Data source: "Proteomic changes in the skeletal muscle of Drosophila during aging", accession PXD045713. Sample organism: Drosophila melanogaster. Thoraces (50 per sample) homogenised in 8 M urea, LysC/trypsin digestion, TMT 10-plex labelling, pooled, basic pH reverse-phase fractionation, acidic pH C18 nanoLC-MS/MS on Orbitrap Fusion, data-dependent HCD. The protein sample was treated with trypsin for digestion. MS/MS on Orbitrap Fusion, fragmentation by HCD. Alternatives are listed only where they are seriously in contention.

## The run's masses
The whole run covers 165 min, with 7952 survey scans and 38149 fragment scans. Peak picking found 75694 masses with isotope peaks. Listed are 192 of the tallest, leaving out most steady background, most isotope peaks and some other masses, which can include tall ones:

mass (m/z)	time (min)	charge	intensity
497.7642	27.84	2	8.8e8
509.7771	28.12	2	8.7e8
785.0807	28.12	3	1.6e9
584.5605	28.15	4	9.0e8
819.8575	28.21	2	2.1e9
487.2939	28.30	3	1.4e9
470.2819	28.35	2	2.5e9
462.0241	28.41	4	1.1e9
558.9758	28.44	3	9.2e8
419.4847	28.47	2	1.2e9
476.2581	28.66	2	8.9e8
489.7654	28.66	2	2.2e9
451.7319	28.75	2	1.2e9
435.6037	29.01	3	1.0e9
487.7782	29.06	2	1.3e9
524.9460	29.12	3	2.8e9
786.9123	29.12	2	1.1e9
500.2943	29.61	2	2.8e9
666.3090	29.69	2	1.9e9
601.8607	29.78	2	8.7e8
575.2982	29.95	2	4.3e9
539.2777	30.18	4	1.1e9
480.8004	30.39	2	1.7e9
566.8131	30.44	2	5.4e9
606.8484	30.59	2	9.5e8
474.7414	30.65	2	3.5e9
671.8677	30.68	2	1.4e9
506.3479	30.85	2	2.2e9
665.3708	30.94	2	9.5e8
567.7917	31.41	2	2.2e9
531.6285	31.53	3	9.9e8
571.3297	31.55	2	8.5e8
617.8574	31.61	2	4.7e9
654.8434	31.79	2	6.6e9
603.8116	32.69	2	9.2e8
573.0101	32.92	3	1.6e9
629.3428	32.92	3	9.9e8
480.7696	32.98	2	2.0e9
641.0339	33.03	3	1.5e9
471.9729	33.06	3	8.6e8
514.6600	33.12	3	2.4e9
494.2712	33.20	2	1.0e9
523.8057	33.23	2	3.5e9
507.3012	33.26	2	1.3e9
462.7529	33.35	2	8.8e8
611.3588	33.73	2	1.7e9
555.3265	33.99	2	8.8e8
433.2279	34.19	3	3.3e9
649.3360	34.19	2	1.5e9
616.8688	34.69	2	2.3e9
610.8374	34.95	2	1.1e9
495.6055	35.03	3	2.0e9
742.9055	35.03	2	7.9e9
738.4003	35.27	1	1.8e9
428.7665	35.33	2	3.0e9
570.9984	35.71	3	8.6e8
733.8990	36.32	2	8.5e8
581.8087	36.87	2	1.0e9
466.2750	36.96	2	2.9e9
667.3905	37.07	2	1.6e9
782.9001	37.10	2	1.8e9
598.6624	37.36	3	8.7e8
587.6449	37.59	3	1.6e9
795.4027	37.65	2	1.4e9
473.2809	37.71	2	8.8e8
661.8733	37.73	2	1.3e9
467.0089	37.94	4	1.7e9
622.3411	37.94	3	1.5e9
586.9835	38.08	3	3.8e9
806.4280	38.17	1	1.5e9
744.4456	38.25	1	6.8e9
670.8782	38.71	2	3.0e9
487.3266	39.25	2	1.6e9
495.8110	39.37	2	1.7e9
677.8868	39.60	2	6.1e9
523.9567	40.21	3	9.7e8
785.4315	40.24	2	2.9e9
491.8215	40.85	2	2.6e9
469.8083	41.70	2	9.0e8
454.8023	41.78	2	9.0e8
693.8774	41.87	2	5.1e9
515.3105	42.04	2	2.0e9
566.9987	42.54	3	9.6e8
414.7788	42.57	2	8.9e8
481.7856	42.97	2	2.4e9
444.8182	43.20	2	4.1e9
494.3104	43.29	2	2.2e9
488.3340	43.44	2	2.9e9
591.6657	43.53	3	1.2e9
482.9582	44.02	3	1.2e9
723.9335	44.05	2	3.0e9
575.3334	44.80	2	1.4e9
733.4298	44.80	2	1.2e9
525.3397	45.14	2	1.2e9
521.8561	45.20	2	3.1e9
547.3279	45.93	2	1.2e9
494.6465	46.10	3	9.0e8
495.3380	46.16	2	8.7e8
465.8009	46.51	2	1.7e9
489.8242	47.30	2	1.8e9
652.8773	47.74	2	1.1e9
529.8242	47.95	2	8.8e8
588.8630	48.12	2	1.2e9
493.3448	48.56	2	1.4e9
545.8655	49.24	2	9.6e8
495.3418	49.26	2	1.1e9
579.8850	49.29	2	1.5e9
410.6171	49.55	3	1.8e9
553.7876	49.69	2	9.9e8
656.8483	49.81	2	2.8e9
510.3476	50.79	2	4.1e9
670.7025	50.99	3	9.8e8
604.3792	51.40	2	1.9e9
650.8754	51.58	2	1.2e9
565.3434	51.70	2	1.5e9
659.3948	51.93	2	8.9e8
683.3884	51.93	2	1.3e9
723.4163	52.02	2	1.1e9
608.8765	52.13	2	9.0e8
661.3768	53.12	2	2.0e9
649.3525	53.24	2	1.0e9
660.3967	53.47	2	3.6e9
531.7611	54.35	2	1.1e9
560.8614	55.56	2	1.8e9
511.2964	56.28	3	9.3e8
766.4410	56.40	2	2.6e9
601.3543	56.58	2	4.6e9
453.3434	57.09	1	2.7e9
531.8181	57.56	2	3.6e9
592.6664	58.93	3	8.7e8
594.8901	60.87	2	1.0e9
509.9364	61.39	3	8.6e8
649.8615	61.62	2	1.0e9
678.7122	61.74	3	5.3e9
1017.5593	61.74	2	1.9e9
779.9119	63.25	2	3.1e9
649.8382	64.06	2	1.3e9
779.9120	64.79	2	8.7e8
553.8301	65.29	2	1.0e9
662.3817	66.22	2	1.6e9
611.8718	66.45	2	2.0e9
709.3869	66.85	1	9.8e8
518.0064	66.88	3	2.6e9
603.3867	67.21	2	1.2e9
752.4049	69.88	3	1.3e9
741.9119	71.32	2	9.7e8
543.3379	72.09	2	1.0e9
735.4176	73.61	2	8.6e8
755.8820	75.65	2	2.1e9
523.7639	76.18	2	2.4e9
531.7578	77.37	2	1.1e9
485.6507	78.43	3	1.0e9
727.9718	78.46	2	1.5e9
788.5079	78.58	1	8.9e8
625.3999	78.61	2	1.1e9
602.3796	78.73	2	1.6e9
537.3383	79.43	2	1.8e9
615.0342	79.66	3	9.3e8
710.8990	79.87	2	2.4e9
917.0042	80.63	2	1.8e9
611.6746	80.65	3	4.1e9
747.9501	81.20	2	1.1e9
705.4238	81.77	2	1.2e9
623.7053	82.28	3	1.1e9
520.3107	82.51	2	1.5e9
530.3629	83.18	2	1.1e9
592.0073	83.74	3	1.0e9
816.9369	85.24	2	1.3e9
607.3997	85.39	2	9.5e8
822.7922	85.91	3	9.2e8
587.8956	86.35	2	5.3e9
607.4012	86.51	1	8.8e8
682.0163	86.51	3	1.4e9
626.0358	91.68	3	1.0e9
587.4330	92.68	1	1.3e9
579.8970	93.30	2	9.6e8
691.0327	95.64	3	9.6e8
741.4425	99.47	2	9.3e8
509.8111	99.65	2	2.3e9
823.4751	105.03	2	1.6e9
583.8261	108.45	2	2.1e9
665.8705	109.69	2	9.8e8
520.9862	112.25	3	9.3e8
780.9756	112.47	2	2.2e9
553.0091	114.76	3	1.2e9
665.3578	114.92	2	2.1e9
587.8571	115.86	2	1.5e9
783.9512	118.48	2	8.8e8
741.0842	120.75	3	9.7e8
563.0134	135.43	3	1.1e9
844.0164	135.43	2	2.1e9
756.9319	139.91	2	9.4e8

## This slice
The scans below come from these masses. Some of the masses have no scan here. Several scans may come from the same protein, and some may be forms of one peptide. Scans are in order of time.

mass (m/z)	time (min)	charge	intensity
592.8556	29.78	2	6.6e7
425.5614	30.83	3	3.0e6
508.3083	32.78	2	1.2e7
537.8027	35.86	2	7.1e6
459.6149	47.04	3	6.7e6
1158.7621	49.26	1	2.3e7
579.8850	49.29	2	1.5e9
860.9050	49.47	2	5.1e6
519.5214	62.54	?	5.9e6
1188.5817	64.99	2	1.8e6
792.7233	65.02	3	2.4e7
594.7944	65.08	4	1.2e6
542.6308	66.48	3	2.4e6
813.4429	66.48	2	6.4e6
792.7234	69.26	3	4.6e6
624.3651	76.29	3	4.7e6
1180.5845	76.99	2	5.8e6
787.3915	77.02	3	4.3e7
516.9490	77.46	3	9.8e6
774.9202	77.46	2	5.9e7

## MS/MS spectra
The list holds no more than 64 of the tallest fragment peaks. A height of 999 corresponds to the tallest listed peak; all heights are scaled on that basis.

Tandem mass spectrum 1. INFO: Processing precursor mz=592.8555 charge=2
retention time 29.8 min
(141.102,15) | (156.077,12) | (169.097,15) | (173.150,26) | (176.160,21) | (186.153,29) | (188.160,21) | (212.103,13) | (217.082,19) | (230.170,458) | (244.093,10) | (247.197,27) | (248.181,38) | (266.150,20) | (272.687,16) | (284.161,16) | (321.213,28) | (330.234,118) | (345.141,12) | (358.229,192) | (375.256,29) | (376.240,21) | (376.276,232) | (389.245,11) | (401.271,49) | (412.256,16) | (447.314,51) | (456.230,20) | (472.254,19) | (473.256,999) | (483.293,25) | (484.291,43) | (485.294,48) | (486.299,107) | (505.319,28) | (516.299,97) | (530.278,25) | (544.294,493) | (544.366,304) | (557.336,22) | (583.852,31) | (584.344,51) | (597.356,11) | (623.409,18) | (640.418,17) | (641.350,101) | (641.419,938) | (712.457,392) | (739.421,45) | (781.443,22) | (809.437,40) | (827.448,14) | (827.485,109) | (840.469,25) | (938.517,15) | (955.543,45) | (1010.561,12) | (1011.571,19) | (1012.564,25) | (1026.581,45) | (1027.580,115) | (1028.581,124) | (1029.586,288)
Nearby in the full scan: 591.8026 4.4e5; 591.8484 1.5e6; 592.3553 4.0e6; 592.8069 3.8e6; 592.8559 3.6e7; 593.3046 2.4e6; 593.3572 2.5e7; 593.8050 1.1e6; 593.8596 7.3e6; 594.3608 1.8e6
Fragment matches: 376.276 y1 | 447.314 y2 | 544.366 y3 | 641.419 y4 | 321.213 y4^2+ | 712.457 y5 | 827.485 y6 | 358.229 b1 | 473.256 b2 | 544.294 b3 | 641.350 b4 | 809.437 b6 | 623.409 y4-H2O | 456.230 b2-NH3 | 330.234 a1 | 516.299 a3 | 781.443 a6 | 583.852 prec-H2O^2+ | 584.344 prec-NH3^2+ | 141.102 AP-CO internal | 169.097 AP internal | 266.150 APP internal | 230.170 intact tag
Suggested sequence: (+229.16)-QDAPPAK(+229.16) 99%
Source protein: Transcription factor BTF3 (uncNacbeta, Q9VPR2)

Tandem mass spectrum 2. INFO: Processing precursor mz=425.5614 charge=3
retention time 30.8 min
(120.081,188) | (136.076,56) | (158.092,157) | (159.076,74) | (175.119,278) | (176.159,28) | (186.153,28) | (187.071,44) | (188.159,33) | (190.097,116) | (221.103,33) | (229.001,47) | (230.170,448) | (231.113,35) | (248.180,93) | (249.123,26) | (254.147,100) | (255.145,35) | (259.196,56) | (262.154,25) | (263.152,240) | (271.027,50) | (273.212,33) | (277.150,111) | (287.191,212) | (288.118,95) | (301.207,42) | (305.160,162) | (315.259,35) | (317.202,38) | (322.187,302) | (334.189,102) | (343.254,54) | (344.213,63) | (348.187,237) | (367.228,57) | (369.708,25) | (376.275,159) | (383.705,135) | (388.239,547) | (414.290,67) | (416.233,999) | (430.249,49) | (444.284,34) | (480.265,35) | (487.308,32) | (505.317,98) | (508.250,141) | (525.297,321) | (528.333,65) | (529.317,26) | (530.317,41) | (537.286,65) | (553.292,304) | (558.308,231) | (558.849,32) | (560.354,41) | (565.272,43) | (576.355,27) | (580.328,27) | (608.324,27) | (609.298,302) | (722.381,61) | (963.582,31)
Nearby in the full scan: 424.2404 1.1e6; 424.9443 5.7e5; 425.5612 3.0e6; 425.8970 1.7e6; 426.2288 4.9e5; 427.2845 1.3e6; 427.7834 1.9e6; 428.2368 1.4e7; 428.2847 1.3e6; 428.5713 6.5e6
Fragment matches: 175.119 y1 | 322.187 y2 | 508.250 y4 | 609.298 y5 | 722.381 y6 | 287.191 b1 | 416.233 b2 | 553.292 b3 | 277.150 b3^2+ | 158.092 y1-NH3 | 305.160 y2-NH3 | 259.196 a1 | 388.239 a2 | 525.297 a3 | 159.076 TG internal | 187.071 GE internal | 288.118 TGE internal | 120.081 imm F | 230.170 intact tag
Suggested sequence: (+229.16)-GEHLTGEFR 95%
Source protein: GH16740p (GstT4, Q8MRM0)

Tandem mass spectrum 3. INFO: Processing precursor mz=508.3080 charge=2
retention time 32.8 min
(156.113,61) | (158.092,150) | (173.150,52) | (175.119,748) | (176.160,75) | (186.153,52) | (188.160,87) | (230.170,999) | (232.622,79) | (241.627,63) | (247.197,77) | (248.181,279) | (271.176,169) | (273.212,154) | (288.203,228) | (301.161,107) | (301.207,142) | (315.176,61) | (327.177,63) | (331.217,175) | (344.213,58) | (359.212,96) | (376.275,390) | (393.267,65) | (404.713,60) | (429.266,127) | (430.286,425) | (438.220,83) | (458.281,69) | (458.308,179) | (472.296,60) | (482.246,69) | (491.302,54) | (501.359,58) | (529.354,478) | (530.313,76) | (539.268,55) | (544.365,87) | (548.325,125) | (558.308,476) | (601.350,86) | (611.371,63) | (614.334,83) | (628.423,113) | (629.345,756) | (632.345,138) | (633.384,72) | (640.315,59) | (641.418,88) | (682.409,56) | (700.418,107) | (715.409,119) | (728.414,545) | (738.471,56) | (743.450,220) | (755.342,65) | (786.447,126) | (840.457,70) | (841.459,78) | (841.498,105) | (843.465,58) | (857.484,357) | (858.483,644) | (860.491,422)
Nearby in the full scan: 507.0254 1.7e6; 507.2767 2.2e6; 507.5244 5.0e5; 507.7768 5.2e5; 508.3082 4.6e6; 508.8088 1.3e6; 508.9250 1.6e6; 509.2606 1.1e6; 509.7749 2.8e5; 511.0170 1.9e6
Fragment matches: 175.119 y1 | 288.203 y2 | 458.308 y4 | 715.409 y6 | 301.207 b1 | 429.266 b2 | 558.308 b3 | 629.345 b4 | 728.414 b5 | 841.498 b6 | 158.092 y1-NH3 | 271.176 y2-NH3 | 273.212 a1 | 530.313 a3 | 601.350 a4 | 700.418 a5 | 230.170 intact tag
Suggested sequence: (+229.16)-AQEAVLR 98%
Source protein: RNA helicase (Rs1, Q7JQN4)

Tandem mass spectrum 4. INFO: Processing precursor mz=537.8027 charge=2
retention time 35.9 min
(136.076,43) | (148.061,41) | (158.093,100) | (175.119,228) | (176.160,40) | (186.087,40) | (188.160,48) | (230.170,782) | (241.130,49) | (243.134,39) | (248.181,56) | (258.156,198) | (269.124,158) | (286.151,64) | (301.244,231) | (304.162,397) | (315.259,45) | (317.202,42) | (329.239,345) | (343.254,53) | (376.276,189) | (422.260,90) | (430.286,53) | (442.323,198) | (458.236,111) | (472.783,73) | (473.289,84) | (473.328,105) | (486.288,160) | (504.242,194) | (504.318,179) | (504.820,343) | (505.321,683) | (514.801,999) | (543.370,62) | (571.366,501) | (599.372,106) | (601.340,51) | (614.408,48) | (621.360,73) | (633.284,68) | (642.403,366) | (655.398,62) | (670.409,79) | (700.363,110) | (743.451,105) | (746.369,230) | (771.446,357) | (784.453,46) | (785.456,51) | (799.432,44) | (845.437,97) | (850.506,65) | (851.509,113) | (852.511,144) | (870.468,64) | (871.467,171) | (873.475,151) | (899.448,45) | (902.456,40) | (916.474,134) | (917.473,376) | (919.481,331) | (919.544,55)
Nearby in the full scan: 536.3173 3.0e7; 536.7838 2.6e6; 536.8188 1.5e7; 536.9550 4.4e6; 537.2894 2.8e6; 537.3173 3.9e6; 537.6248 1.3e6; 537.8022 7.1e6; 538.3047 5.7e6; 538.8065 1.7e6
Fragment matches: 175.119 y1 | 304.162 y2 | 504.242 y4 | 633.284 y5 | 746.369 y6 | 329.239 b1 | 442.323 b2 | 571.366 b3 | 642.403 b4 | 771.446 b5 | 158.093 y1-NH3 | 286.151 y2-H2O | 301.244 a1 | 543.370 a3 | 614.408 a4 | 743.451 a5 | 230.170 intact tag
Suggested sequence: (+229.16)-VIEAEER 98%
Source protein: Uncharacterized protein CG43867 (CG43867, Q9W5D0)

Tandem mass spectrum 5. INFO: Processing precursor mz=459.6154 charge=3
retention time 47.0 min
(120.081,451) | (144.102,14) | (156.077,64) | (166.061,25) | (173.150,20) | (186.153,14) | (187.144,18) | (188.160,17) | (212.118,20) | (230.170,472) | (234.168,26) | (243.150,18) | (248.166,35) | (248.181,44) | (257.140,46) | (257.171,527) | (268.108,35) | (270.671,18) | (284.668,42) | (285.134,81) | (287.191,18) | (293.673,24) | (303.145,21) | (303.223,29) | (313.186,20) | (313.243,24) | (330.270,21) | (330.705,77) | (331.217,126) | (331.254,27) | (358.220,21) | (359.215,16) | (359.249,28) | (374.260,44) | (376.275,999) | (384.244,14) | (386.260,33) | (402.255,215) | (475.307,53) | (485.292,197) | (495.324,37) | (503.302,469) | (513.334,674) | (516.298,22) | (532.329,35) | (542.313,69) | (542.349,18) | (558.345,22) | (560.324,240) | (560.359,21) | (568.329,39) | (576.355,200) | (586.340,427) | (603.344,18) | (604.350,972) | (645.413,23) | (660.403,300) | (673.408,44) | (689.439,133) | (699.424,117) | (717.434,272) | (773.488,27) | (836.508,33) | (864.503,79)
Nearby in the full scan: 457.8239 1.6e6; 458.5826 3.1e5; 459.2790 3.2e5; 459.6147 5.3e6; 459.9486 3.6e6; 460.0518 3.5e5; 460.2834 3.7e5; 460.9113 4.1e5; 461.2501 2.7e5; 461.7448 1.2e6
Fragment matches: 376.275 y1 | 513.334 y2 | 257.171 y2^2+ | 660.403 y3 | 330.705 y3^2+ | 773.488 y4 | 331.217 b1 | 402.255 b2 | 503.302 b3 | 604.350 b4 | 717.434 b5 | 864.503 b6 | 359.249 y1-NH3 | 495.324 y2-H2O | 384.244 b2-H2O | 485.292 b3-H2O | 586.340 b4-H2O | 699.424 b5-H2O | 303.223 a1 | 374.260 a2 | 475.307 a3 | 576.355 a4 | 689.439 a5 | 836.508 a6 | 257.140 FH-CO internal | 285.134 FH internal | 120.081 imm F | 230.170 intact tag
Suggested sequence: (+229.16)-TATTIFHK(+229.16) 99%
Source protein: Uncharacterized protein, isoform A (anon-EST:fe2A9, Q59DP4)

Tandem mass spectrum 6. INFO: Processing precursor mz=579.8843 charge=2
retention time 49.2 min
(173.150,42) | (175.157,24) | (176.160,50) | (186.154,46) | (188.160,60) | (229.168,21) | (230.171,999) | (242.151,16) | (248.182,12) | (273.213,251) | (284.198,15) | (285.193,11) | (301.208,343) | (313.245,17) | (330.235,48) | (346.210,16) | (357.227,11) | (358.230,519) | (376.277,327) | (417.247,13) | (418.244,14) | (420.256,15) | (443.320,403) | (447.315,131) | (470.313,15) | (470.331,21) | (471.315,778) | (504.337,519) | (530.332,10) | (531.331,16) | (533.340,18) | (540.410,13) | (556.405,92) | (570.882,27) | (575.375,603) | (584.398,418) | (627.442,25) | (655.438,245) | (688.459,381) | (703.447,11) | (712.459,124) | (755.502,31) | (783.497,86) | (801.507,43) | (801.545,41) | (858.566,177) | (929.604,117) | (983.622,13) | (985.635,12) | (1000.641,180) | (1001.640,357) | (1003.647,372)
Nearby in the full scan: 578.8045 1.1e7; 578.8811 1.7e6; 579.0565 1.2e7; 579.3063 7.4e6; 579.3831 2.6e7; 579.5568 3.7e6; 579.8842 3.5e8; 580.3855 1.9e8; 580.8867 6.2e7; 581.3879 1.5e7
Fragment matches: 376.277 y1 | 447.315 y2 | 504.337 y3 | 575.375 y4 | 688.459 y5 | 801.545 y6 | 858.566 y7 | 301.208 b1 | 358.230 b2 | 471.315 b3 | 584.398 b4 | 655.438 b5 | 712.459 b6 | 783.497 b7 | 273.213 a1 | 330.235 a2 | 443.320 a3 | 556.405 a4 | 627.442 a5 | 755.502 a7 | 570.882 prec-H2O^2+ | 242.151 IAG internal | 284.198 GII internal | 230.171 intact tag
Suggested sequence: (+229.16)-AGIIAGAK(+229.16) 99%
Source protein: Eukaryotic translation elongation factor 2 (eEF2, P13060)

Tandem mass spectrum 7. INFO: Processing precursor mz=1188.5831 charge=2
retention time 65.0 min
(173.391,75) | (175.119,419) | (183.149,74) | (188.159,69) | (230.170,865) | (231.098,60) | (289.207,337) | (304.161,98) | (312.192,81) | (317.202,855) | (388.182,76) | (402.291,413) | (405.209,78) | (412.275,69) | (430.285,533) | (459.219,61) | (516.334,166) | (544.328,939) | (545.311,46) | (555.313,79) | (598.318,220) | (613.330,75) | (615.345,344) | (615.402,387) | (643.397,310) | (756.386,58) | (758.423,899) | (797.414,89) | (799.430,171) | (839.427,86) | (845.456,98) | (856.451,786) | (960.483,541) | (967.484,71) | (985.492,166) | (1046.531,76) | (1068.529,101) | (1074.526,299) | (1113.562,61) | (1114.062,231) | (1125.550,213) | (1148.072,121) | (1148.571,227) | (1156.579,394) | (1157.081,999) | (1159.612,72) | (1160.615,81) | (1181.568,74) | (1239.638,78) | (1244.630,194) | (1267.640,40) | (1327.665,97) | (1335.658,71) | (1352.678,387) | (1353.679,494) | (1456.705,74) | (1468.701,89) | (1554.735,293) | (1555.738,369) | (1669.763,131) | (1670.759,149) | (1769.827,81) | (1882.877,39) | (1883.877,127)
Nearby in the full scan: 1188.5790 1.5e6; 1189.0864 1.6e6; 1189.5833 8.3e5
Fragment matches: 175.119 y1 | 304.161 y2 | 405.209 y3 | 615.345 y5 | 799.430 y7 | 856.451 y8 | 985.492 y9 | 317.202 b1 | 430.285 b2 | 544.328 b3 | 643.397 b4 | 758.423 b5 | 845.456 b6 | 960.483 b7 | 1074.526 b8 | 1244.630 b10 | 388.182 y3-NH3 | 598.318 y5-NH3 | 839.427 y8-NH3 | 967.484 y9-H2O | 1068.529 y10-CH4SO | 1125.550 y11-CH4SO | 1352.678 y13-CH4SO | 1554.735 y15-CH4SO | 1669.763 y16-CH4SO | 1882.877 y18-CH4SO | 412.275 b2-H2O | 1327.665 b11-CH4SO | 1456.705 b12-CH4SO | 289.207 a1 | 402.291 a2 | 516.334 a3 | 615.402 a4 | 1046.531 a8 | 1156.579 prec-CH4SO^2+ | 231.098 TE internal | 312.192 PLT internal | 230.170 intact tag | 1157.081 prec-CH4SO^2+ isotope | 1353.679 y13-CH4SO isotope | 1555.738 y15-CH4SO isotope | 1670.759 y16-CH4SO isotope
Suggested sequence: (+229.16)-SINVDSDNLGM(+15.99)EGPSPLTER 99%
Source protein: Probable phosphorylase b kinase regulatory subunit alpha (CG7766, Q9W391)

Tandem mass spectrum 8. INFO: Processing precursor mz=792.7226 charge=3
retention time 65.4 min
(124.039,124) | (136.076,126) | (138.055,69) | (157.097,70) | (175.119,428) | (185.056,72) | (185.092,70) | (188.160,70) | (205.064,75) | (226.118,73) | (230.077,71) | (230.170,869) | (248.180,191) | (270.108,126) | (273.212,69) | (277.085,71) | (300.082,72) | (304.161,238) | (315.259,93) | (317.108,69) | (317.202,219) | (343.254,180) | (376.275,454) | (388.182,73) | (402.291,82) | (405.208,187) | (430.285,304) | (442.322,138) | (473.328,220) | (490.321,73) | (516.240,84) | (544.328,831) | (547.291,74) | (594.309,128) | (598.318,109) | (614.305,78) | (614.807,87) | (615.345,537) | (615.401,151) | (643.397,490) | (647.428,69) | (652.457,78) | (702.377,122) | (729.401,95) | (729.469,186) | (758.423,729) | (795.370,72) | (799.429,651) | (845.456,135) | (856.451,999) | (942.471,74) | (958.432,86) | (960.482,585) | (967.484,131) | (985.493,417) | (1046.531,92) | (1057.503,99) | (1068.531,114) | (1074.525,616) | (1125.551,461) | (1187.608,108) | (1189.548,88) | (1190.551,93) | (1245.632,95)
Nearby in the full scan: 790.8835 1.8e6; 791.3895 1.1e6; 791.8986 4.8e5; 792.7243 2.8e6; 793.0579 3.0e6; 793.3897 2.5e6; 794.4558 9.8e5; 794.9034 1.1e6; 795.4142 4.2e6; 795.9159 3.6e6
The same neutral mass as scan 7, at another charge and at about the same time. Shared peaks include scan 7's b8, y1, y2, y3, y5, y7, y8 and y9.
Fragment matches: 175.119 y1 | 304.161 y2 | 405.208 y3 | 615.345 y5 | 702.377 y6 | 799.429 y7 | 856.451 y8 | 985.493 y9 | 1189.548 y11 | 317.202 b1 | 430.285 b2 | 544.328 b3 | 643.397 b4 | 758.423 b5 | 845.456 b6 | 960.482 b7 | 1074.525 b8 | 1187.608 b9 | 388.182 y3-NH3 | 598.318 y5-NH3 | 967.484 y9-H2O | 1068.531 y10-CH4SO | 1125.551 y11-CH4SO | 942.471 b7-H2O | 1057.503 b8-NH3 | 402.291 a2 | 615.401 a4 | 1046.531 a8 | 157.097 PS-CO internal | 185.092 PS internal | 205.064 GM(+15.99) internal | 230.077 DN internal | 277.085 M(+15.99)E internal | 317.108 SDN internal | 230.170 intact tag | 1190.551 y11 isotope
Suggested sequence: (+229.16)-SINVDSDNLGM(+15.99)EGPSPLTER 99%
Source protein: Probable phosphorylase b kinase regulatory subunit alpha (CG7766, Q9W391)

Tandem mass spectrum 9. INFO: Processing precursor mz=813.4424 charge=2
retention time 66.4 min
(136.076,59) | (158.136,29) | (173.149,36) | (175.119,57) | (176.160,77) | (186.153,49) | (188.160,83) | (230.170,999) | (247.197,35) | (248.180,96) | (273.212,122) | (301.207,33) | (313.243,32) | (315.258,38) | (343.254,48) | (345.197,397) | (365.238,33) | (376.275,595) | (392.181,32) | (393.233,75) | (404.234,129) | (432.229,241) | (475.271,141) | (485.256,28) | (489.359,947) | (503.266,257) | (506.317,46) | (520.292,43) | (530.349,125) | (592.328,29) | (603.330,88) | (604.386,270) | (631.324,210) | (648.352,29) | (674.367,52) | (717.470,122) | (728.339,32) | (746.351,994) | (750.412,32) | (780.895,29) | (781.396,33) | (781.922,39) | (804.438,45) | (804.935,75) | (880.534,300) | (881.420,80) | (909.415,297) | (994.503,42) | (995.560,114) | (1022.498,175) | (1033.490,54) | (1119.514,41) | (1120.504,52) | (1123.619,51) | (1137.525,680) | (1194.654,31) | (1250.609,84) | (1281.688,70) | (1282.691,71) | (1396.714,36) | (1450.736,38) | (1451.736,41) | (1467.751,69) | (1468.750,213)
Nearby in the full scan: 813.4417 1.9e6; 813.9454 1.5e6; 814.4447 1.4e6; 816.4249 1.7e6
Fragment matches: 376.275 y1 | 489.359 y2 | 604.386 y3 | 717.470 y4 | 880.534 y5 | 995.560 y6 | 1123.619 y7 | 1194.654 y8 | 1281.688 y9 | 345.197 b1 | 432.229 b2 | 503.266 b3 | 631.324 b4 | 746.351 b5 | 909.415 b6 | 1022.498 b7 | 1137.525 b8 | 1250.609 b9 | 485.256 b3-H2O | 728.339 b5-H2O | 1119.514 b8-H2O | 1120.504 b8-NH3 | 404.234 a2 | 475.271 a3 | 603.330 a4 | 881.420 a6 | 994.503 a7 | 804.438 prec-H2O^2+ | 804.935 prec-NH3^2+ | 392.181 DYL internal | 136.076 imm Y | 230.170 intact tag | 1282.691 y9 isotope
Suggested sequence: (+229.16)-DSAQDYLDIK(+229.16) 99%
Source protein: Tetraspanin (Tsp42El, Q7K527)

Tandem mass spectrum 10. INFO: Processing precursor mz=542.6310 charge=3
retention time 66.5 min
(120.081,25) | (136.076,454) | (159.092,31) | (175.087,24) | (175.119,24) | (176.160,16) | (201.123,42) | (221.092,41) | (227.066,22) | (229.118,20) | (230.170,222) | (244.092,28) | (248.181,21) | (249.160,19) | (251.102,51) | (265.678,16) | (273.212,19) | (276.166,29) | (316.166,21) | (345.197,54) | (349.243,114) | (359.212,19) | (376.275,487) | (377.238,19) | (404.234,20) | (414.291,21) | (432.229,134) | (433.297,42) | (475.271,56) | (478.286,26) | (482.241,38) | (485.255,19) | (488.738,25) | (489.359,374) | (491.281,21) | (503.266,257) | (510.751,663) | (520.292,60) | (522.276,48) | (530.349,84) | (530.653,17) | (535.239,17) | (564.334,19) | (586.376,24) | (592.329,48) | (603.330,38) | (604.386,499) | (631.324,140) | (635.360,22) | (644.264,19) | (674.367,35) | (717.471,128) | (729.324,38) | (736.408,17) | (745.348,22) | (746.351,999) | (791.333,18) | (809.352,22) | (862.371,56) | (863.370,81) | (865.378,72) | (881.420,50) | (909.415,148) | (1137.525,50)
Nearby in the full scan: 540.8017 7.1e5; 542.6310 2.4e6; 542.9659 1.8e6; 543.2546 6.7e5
The same neutral mass as scan 9, in a different charge state and at about the same time. The peaks in common include scan 9's b4, b5, b6, b8, y1, y2, y3 and y4.
Fragment matches: 376.275 y1 | 489.359 y2 | 604.386 y3 | 717.471 y4 | 345.197 b1 | 432.229 b2 | 503.266 b3 | 631.324 b4 | 746.351 b5 | 909.415 b6 | 1137.525 b8 | 586.376 y3-H2O | 485.255 b3-H2O | 729.324 b5-NH3 | 404.234 a2 | 475.271 a3 | 603.330 a4 | 881.420 a6 | 201.123 LD-CO internal | 229.118 LD internal | 244.092 QD internal | 136.076 imm Y | 230.170 intact tag
Suggested sequence: (+229.16)-DSAQDYLDIK(+229.16) 99%
Source protein: Tetraspanin (Tsp42El, Q7K527)

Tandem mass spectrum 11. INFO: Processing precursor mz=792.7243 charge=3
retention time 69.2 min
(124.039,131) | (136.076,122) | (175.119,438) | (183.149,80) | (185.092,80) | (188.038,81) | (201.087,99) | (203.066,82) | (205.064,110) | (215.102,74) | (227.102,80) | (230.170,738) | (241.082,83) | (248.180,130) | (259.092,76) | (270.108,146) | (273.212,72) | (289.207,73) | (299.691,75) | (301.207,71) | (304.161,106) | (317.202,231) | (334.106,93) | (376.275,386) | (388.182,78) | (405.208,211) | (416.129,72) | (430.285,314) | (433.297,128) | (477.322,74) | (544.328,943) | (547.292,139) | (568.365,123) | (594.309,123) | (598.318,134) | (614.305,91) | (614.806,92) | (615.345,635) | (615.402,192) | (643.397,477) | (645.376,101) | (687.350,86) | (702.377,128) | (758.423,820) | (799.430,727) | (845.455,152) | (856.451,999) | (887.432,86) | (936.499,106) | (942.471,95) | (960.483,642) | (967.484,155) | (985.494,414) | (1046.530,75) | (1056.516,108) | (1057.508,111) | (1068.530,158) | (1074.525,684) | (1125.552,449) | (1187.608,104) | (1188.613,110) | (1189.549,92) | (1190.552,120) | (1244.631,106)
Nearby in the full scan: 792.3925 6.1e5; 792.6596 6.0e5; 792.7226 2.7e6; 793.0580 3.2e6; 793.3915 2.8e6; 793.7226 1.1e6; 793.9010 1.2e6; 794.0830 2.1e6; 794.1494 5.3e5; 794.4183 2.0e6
Same neutral mass as scan 7, in a different charge state, but 4 min later. The peaks in common include that scan's b10, y1, y2, y3, y5, y7, y8 and y9.
Fragment matches: 175.119 y1 | 304.161 y2 | 405.208 y3 | 615.345 y5 | 702.377 y6 | 799.430 y7 | 856.451 y8 | 985.494 y9 | 1189.549 y11 | 317.202 b1 | 430.285 b2 | 544.328 b3 | 643.397 b4 | 758.423 b5 | 845.455 b6 | 960.483 b7 | 1074.525 b8 | 1187.608 b9 | 1244.631 b10 | 388.182 y3-NH3 | 598.318 y5-NH3 | 967.484 y9-H2O | 1068.530 y10-CH4SO | 1125.552 y11-CH4SO | 942.471 b7-H2O | 1056.516 b8-H2O | 1057.508 b8-NH3 | 289.207 a1 | 615.402 a4 | 1046.530 a8 | 185.092 PS internal | 203.066 DS internal | 205.064 GM(+15.99) internal | 215.102 VD internal | 334.106 GM(+15.99)E internal | 230.170 intact tag | 1188.613 b9 isotope | 1190.552 y11 isotope
Suggested sequence: (+229.16)-SINVDSDNLGM(+15.99)EGPSPLTER 99%
Source protein: Probable phosphorylase b kinase regulatory subunit alpha (CG7766, Q9W391)

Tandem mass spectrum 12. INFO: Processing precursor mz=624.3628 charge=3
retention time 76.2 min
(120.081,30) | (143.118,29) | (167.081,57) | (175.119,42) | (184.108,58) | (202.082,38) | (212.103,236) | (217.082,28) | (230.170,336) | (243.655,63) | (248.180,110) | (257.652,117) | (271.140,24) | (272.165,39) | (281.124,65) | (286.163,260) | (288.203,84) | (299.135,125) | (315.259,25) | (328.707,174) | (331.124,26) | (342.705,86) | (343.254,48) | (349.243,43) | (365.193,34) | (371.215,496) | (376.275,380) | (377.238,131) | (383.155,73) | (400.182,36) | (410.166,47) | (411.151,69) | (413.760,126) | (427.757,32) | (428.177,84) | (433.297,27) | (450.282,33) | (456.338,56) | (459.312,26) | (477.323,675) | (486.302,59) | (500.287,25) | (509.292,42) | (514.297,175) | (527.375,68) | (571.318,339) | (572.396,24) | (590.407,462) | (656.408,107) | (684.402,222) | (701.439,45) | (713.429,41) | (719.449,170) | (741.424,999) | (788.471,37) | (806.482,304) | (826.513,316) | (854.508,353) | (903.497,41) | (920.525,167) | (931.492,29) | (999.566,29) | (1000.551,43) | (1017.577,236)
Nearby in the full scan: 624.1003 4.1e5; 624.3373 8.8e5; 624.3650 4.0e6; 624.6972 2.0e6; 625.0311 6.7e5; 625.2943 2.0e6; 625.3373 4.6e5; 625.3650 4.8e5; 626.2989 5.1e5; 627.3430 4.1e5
Fragment matches: 376.275 y1 | 477.323 y2 | 590.407 y3 | 719.449 y4 | 806.482 y5 | 920.525 y6 | 1017.577 y7 | 509.292 y7^2+ | 377.238 b1 | 514.297 b2 | 257.652 b2^2+ | 571.318 b3 | 286.163 b3^2+ | 684.402 b4 | 342.705 b4^2+ | 741.424 b5 | 371.215 b5^2+ | 854.508 b6 | 427.757 b6^2+ | 459.312 y2-H2O | 572.396 y3-H2O | 701.439 y4-H2O | 788.471 y5-H2O | 903.497 y6-NH3 | 999.566 y7-H2O | 1000.551 y7-NH3 | 500.287 y7-H2O^2+ | 349.243 a1 | 486.302 a2 | 656.408 a4 | 713.429 a5 | 826.513 a6 | 184.108 PN-CO internal | 202.082 NS internal | 212.103 PN internal | 217.082 SE internal | 281.124 PNS-H2O internal | 299.135 PNS internal | 331.124 NSE internal | 365.193 HGLG internal | 428.177 PNSE internal | 120.081 imm F | 230.170 intact tag
Suggested sequence: (+229.16)-FHGLGIPNSELTK(+229.16) 99%
Source protein: Uncharacterized protein, isoform A (anon-EST:fe2A9, Q59DP4)

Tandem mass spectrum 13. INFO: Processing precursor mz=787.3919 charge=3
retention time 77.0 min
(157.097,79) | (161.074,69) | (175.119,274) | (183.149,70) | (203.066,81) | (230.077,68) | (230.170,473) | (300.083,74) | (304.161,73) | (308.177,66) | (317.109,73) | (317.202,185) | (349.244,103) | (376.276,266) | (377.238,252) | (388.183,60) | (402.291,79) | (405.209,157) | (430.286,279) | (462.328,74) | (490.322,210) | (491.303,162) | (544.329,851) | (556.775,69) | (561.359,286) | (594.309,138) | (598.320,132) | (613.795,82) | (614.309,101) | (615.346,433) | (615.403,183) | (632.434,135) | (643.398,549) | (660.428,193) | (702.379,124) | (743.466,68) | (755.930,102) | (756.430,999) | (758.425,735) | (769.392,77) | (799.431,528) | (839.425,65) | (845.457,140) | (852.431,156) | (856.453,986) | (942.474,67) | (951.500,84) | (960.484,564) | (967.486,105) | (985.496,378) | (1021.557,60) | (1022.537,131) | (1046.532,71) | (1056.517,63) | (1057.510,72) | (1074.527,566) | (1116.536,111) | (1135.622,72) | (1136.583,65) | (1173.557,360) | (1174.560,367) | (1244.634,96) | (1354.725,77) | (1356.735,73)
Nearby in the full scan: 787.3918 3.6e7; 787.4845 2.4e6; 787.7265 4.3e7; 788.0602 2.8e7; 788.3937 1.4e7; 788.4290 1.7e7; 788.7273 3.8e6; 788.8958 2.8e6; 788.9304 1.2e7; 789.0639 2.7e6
Relative to scan 8, the neutral mass is about 15.99 Da lighter. Shared peaks include scan 8's y1, y2, y3, y5, y6, y7, y8 and y9. Shifted by that mass: scan 8's y11 to 1173.557.
Fragment matches: 175.119 y1 | 304.161 y2 | 405.209 y3 | 615.346 y5 | 308.177 y5^2+ | 702.379 y6 | 799.431 y7 | 856.453 y8 | 985.496 y9 | 1116.536 y10 | 1173.557 y11 | 317.202 b1 | 430.286 b2 | 544.329 b3 | 643.398 b4 | 758.425 b5 | 845.457 b6 | 960.484 b7 | 1074.527 b8 | 1244.634 b10 | 388.183 y3-NH3 | 598.320 y5-NH3 | 839.425 y8-NH3 | 967.486 y9-H2O | 942.474 b7-H2O | 1056.517 b8-H2O | 1057.510 b8-NH3 | 402.291 a2 | 615.403 a4 | 1046.532 a8 | 203.066 DS internal | 230.077 DN internal | 317.109 SDN internal | 230.170 intact tag | 1174.560 y11 isotope
Suggested sequence: (+229.16)-SINVDSDNLGMEGPSPLTER 99%
Source protein: Probable phosphorylase b kinase regulatory subunit alpha (CG7766, Q9W391)

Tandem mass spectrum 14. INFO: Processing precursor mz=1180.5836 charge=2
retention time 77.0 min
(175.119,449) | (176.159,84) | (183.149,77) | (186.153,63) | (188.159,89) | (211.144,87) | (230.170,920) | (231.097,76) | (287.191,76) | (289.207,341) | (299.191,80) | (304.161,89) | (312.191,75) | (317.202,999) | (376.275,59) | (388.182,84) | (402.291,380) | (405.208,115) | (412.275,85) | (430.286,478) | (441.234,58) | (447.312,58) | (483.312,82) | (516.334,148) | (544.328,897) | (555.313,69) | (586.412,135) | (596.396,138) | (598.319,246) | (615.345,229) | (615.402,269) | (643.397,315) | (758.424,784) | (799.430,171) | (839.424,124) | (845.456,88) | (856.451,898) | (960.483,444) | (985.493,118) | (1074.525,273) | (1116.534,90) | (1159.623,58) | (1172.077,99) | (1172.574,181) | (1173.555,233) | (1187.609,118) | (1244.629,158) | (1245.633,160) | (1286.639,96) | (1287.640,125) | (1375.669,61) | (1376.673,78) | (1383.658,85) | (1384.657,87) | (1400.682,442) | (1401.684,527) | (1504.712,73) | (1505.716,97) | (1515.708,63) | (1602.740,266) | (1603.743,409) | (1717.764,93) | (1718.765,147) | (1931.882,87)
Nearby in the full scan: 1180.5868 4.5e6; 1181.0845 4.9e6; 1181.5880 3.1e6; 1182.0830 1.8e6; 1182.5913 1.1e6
The same neutral mass as scan 13, in a different charge state and at about the same time. The peaks in common include that scan's y2, y3, y5, y7, y8, y9, y10 and y11.
Fragment matches: 175.119 y1 | 304.161 y2 | 405.208 y3 | 615.345 y5 | 799.430 y7 | 856.451 y8 | 985.493 y9 | 1116.534 y10 | 1173.555 y11 | 1286.639 y12 | 1400.682 y13 | 1515.708 y14 | 1602.740 y15 | 1717.764 y16 | 317.202 b1 | 430.286 b2 | 544.328 b3 | 643.397 b4 | 758.424 b5 | 845.456 b6 | 960.483 b7 | 1074.525 b8 | 1187.609 b9 | 1244.629 b10 | 1375.669 b11 | 1504.712 b12 | 388.182 y3-NH3 | 598.319 y5-NH3 | 839.424 y8-NH3 | 1383.658 y13-NH3 | 412.275 b2-H2O | 289.207 a1 | 402.291 a2 | 516.334 a3 | 615.402 a4 | 1172.077 prec-NH3^2+ | 183.149 PL-CO internal | 211.144 PL internal | 231.097 TE internal | 312.191 PLT internal | 441.234 PLTE internal | 230.170 intact tag | 1172.574 prec-NH3^2+ isotope | 1245.633 b10 isotope | 1287.640 y12 isotope | 1376.673 b11 isotope | 1384.657 y13-NH3 isotope | 1401.684 y13 isotope | 1505.716 b12 isotope | 1603.743 y15 isotope | 1718.765 y16 isotope
Suggested sequence: (+229.16)-SINVDSDNLGMEGPSPLTER 99%
Source protein: Probable phosphorylase b kinase regulatory subunit alpha (CG7766, Q9W391)

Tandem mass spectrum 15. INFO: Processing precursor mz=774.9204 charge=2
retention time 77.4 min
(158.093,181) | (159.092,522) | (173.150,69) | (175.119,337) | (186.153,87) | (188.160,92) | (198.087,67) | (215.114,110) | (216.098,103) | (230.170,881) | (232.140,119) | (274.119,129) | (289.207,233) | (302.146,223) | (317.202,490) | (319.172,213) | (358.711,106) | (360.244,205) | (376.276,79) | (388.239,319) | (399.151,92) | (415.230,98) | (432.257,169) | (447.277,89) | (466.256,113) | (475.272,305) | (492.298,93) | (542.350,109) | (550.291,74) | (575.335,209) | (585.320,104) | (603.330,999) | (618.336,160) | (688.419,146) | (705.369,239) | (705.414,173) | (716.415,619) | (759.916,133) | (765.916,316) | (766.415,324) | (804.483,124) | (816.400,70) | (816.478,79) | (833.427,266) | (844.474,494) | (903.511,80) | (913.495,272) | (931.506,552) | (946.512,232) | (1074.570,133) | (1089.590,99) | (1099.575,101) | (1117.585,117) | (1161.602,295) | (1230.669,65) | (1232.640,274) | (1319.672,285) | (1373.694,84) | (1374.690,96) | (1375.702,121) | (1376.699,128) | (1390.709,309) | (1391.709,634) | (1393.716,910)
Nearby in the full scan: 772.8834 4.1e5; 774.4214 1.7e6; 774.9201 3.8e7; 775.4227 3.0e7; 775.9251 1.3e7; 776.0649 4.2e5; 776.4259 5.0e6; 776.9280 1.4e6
Fragment matches: 175.119 y1 | 232.140 y2 | 319.172 y3 | 432.257 y4 | 618.336 y5 | 705.369 y6 | 833.427 y7 | 946.512 y8 | 1074.570 y9 | 1161.602 y10 | 1232.640 y11 | 317.202 b1 | 388.239 b2 | 475.272 b3 | 603.330 b4 | 716.415 b5 | 844.474 b6 | 931.506 b7 | 1117.585 b8 | 1230.669 b9 | 158.093 y1-NH3 | 215.114 y2-NH3 | 302.146 y3-NH3 | 415.230 y4-NH3 | 816.400 y7-NH3 | 585.320 b4-H2O | 913.495 b7-H2O | 1099.575 b8-H2O | 289.207 a1 | 360.244 a2 | 447.277 a3 | 575.335 a4 | 688.419 a5 | 816.478 a6 | 903.511 a7 | 1089.590 a8 | 765.916 prec-H2O^2+ | 766.415 prec-NH3^2+ | 198.087 SQ-H2O internal | 216.098 SQ internal | 274.119 SW internal | 159.092 imm W | 230.170 intact tag
Suggested sequence: (+229.16)-SASQIQSWLSGR 99%
Source protein: Uncharacterized protein, isoform C (Dmel\CG1208, A8JQU1)

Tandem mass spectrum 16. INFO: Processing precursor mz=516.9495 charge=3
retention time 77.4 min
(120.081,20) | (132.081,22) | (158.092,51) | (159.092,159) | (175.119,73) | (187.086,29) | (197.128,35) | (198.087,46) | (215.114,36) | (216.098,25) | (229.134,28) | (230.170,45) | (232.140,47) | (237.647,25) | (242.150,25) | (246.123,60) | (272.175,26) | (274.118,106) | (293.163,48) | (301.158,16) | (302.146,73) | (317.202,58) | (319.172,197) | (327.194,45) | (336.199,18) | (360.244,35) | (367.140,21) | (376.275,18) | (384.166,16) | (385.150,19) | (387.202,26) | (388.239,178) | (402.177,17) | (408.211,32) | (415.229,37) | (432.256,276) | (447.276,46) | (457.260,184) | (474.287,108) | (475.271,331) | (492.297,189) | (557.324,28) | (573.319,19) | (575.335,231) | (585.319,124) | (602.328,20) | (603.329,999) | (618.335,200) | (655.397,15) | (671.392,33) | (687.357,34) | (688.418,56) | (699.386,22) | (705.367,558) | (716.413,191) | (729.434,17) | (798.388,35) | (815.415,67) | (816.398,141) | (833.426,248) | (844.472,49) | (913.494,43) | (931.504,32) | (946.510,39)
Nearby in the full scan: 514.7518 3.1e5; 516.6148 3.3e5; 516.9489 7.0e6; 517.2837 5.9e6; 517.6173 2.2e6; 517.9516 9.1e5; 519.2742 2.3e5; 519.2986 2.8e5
The same neutral mass as scan 15, at another charge and at about the same time. Recurring here: that scan's y1, y2, y3, y4, y5, y6, y7 and y8.
Fragment matches: 175.119 y1 | 232.140 y2 | 319.172 y3 | 432.256 y4 | 618.335 y5 | 705.367 y6 | 833.426 y7 | 946.510 y8 | 317.202 b1 | 388.239 b2 | 475.271 b3 | 603.329 b4 | 716.413 b5 | 844.472 b6 | 931.504 b7 | 158.092 y1-NH3 | 215.114 y2-NH3 | 301.158 y3-H2O | 302.146 y3-NH3 | 415.229 y4-NH3 | 687.357 y6-H2O | 815.415 y7-H2O | 816.398 y7-NH3 | 408.211 y7-H2O^2+ | 457.260 b3-H2O | 585.319 b4-H2O | 699.386 b5-NH3 | 913.494 b7-H2O | 360.244 a2 | 447.276 a3 | 575.335 a4 | 688.418 a5 | 198.087 SQ-H2O internal | 216.098 SQ internal | 242.150 QI internal | 246.123 SW-CO internal | 274.118 SW internal | 384.166 QSW-H2O internal | 387.202 SWL internal | 402.177 QSW internal | 159.092 imm W | 230.170 intact tag
Suggested sequence: (+229.16)-SASQIQSWLSGR 99%
Source protein: Uncharacterized protein, isoform C (Dmel\CG1208, A8JQU1)

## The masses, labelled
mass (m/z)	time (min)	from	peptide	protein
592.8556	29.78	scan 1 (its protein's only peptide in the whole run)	(+229.16)-QDAPPAK(+229.16)	uncNacbeta (rests on one peptide)
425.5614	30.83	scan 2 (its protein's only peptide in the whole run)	(+229.16)-GEHLTGEFR	GstT4 (rests on one peptide)
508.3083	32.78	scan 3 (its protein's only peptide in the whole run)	(+229.16)-AQEAVLR	Rs1 (rests on one peptide)
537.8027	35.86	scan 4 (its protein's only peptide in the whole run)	(+229.16)-VIEAEER	CG43867 (rests on one peptide)
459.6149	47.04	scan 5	(+229.16)-TATTIFHK(+229.16)	anon-EST:fe2A9
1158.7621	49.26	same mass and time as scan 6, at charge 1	(+229.16)-AGIIAGAK(+229.16)	eEF2
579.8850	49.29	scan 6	(+229.16)-AGIIAGAK(+229.16)	eEF2
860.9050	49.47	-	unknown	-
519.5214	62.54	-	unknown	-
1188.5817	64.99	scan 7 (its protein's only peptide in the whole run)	(+229.16)-SINVDSDNLGM(+15.99)EGPSPLTER	CG7766 (rests on one peptide)
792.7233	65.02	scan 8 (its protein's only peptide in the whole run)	(+229.16)-SINVDSDNLGM(+15.99)EGPSPLTER	CG7766 (rests on one peptide)
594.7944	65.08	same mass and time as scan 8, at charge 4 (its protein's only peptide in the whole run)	(+229.16)-SINVDSDNLGM(+15.99)EGPSPLTER	CG7766 (rests on one peptide)
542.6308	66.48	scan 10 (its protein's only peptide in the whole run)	(+229.16)-DSAQDYLDIK(+229.16)	Tsp42El (rests on one peptide)
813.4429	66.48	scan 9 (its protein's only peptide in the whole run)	(+229.16)-DSAQDYLDIK(+229.16)	Tsp42El (rests on one peptide)
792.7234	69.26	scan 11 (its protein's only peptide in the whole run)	(+229.16)-SINVDSDNLGM(+15.99)EGPSPLTER	CG7766 (rests on one peptide)
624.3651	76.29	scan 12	(+229.16)-FHGLGIPNSELTK(+229.16)	anon-EST:fe2A9
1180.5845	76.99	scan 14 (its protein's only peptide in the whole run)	(+229.16)-SINVDSDNLGMEGPSPLTER	CG7766 (rests on one peptide)
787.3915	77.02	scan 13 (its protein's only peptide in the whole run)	(+229.16)-SINVDSDNLGMEGPSPLTER	CG7766 (rests on one peptide)
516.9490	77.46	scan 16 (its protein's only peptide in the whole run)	(+229.16)-SASQIQSWLSGR	Uncharacterized protein, isoform C (A8JQU1) (rests on one peptide)
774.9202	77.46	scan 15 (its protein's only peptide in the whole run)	(+229.16)-SASQIQSWLSGR	Uncharacterized protein, isoform C (A8JQU1) (rests on one peptide)

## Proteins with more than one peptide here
- Scans 5 and 12: 2 peptides of Uncharacterized protein, isoform A (anon-EST:fe2A9, Q59DP4). These scans cover residues 99-106 and 228-240 of its 663 residues.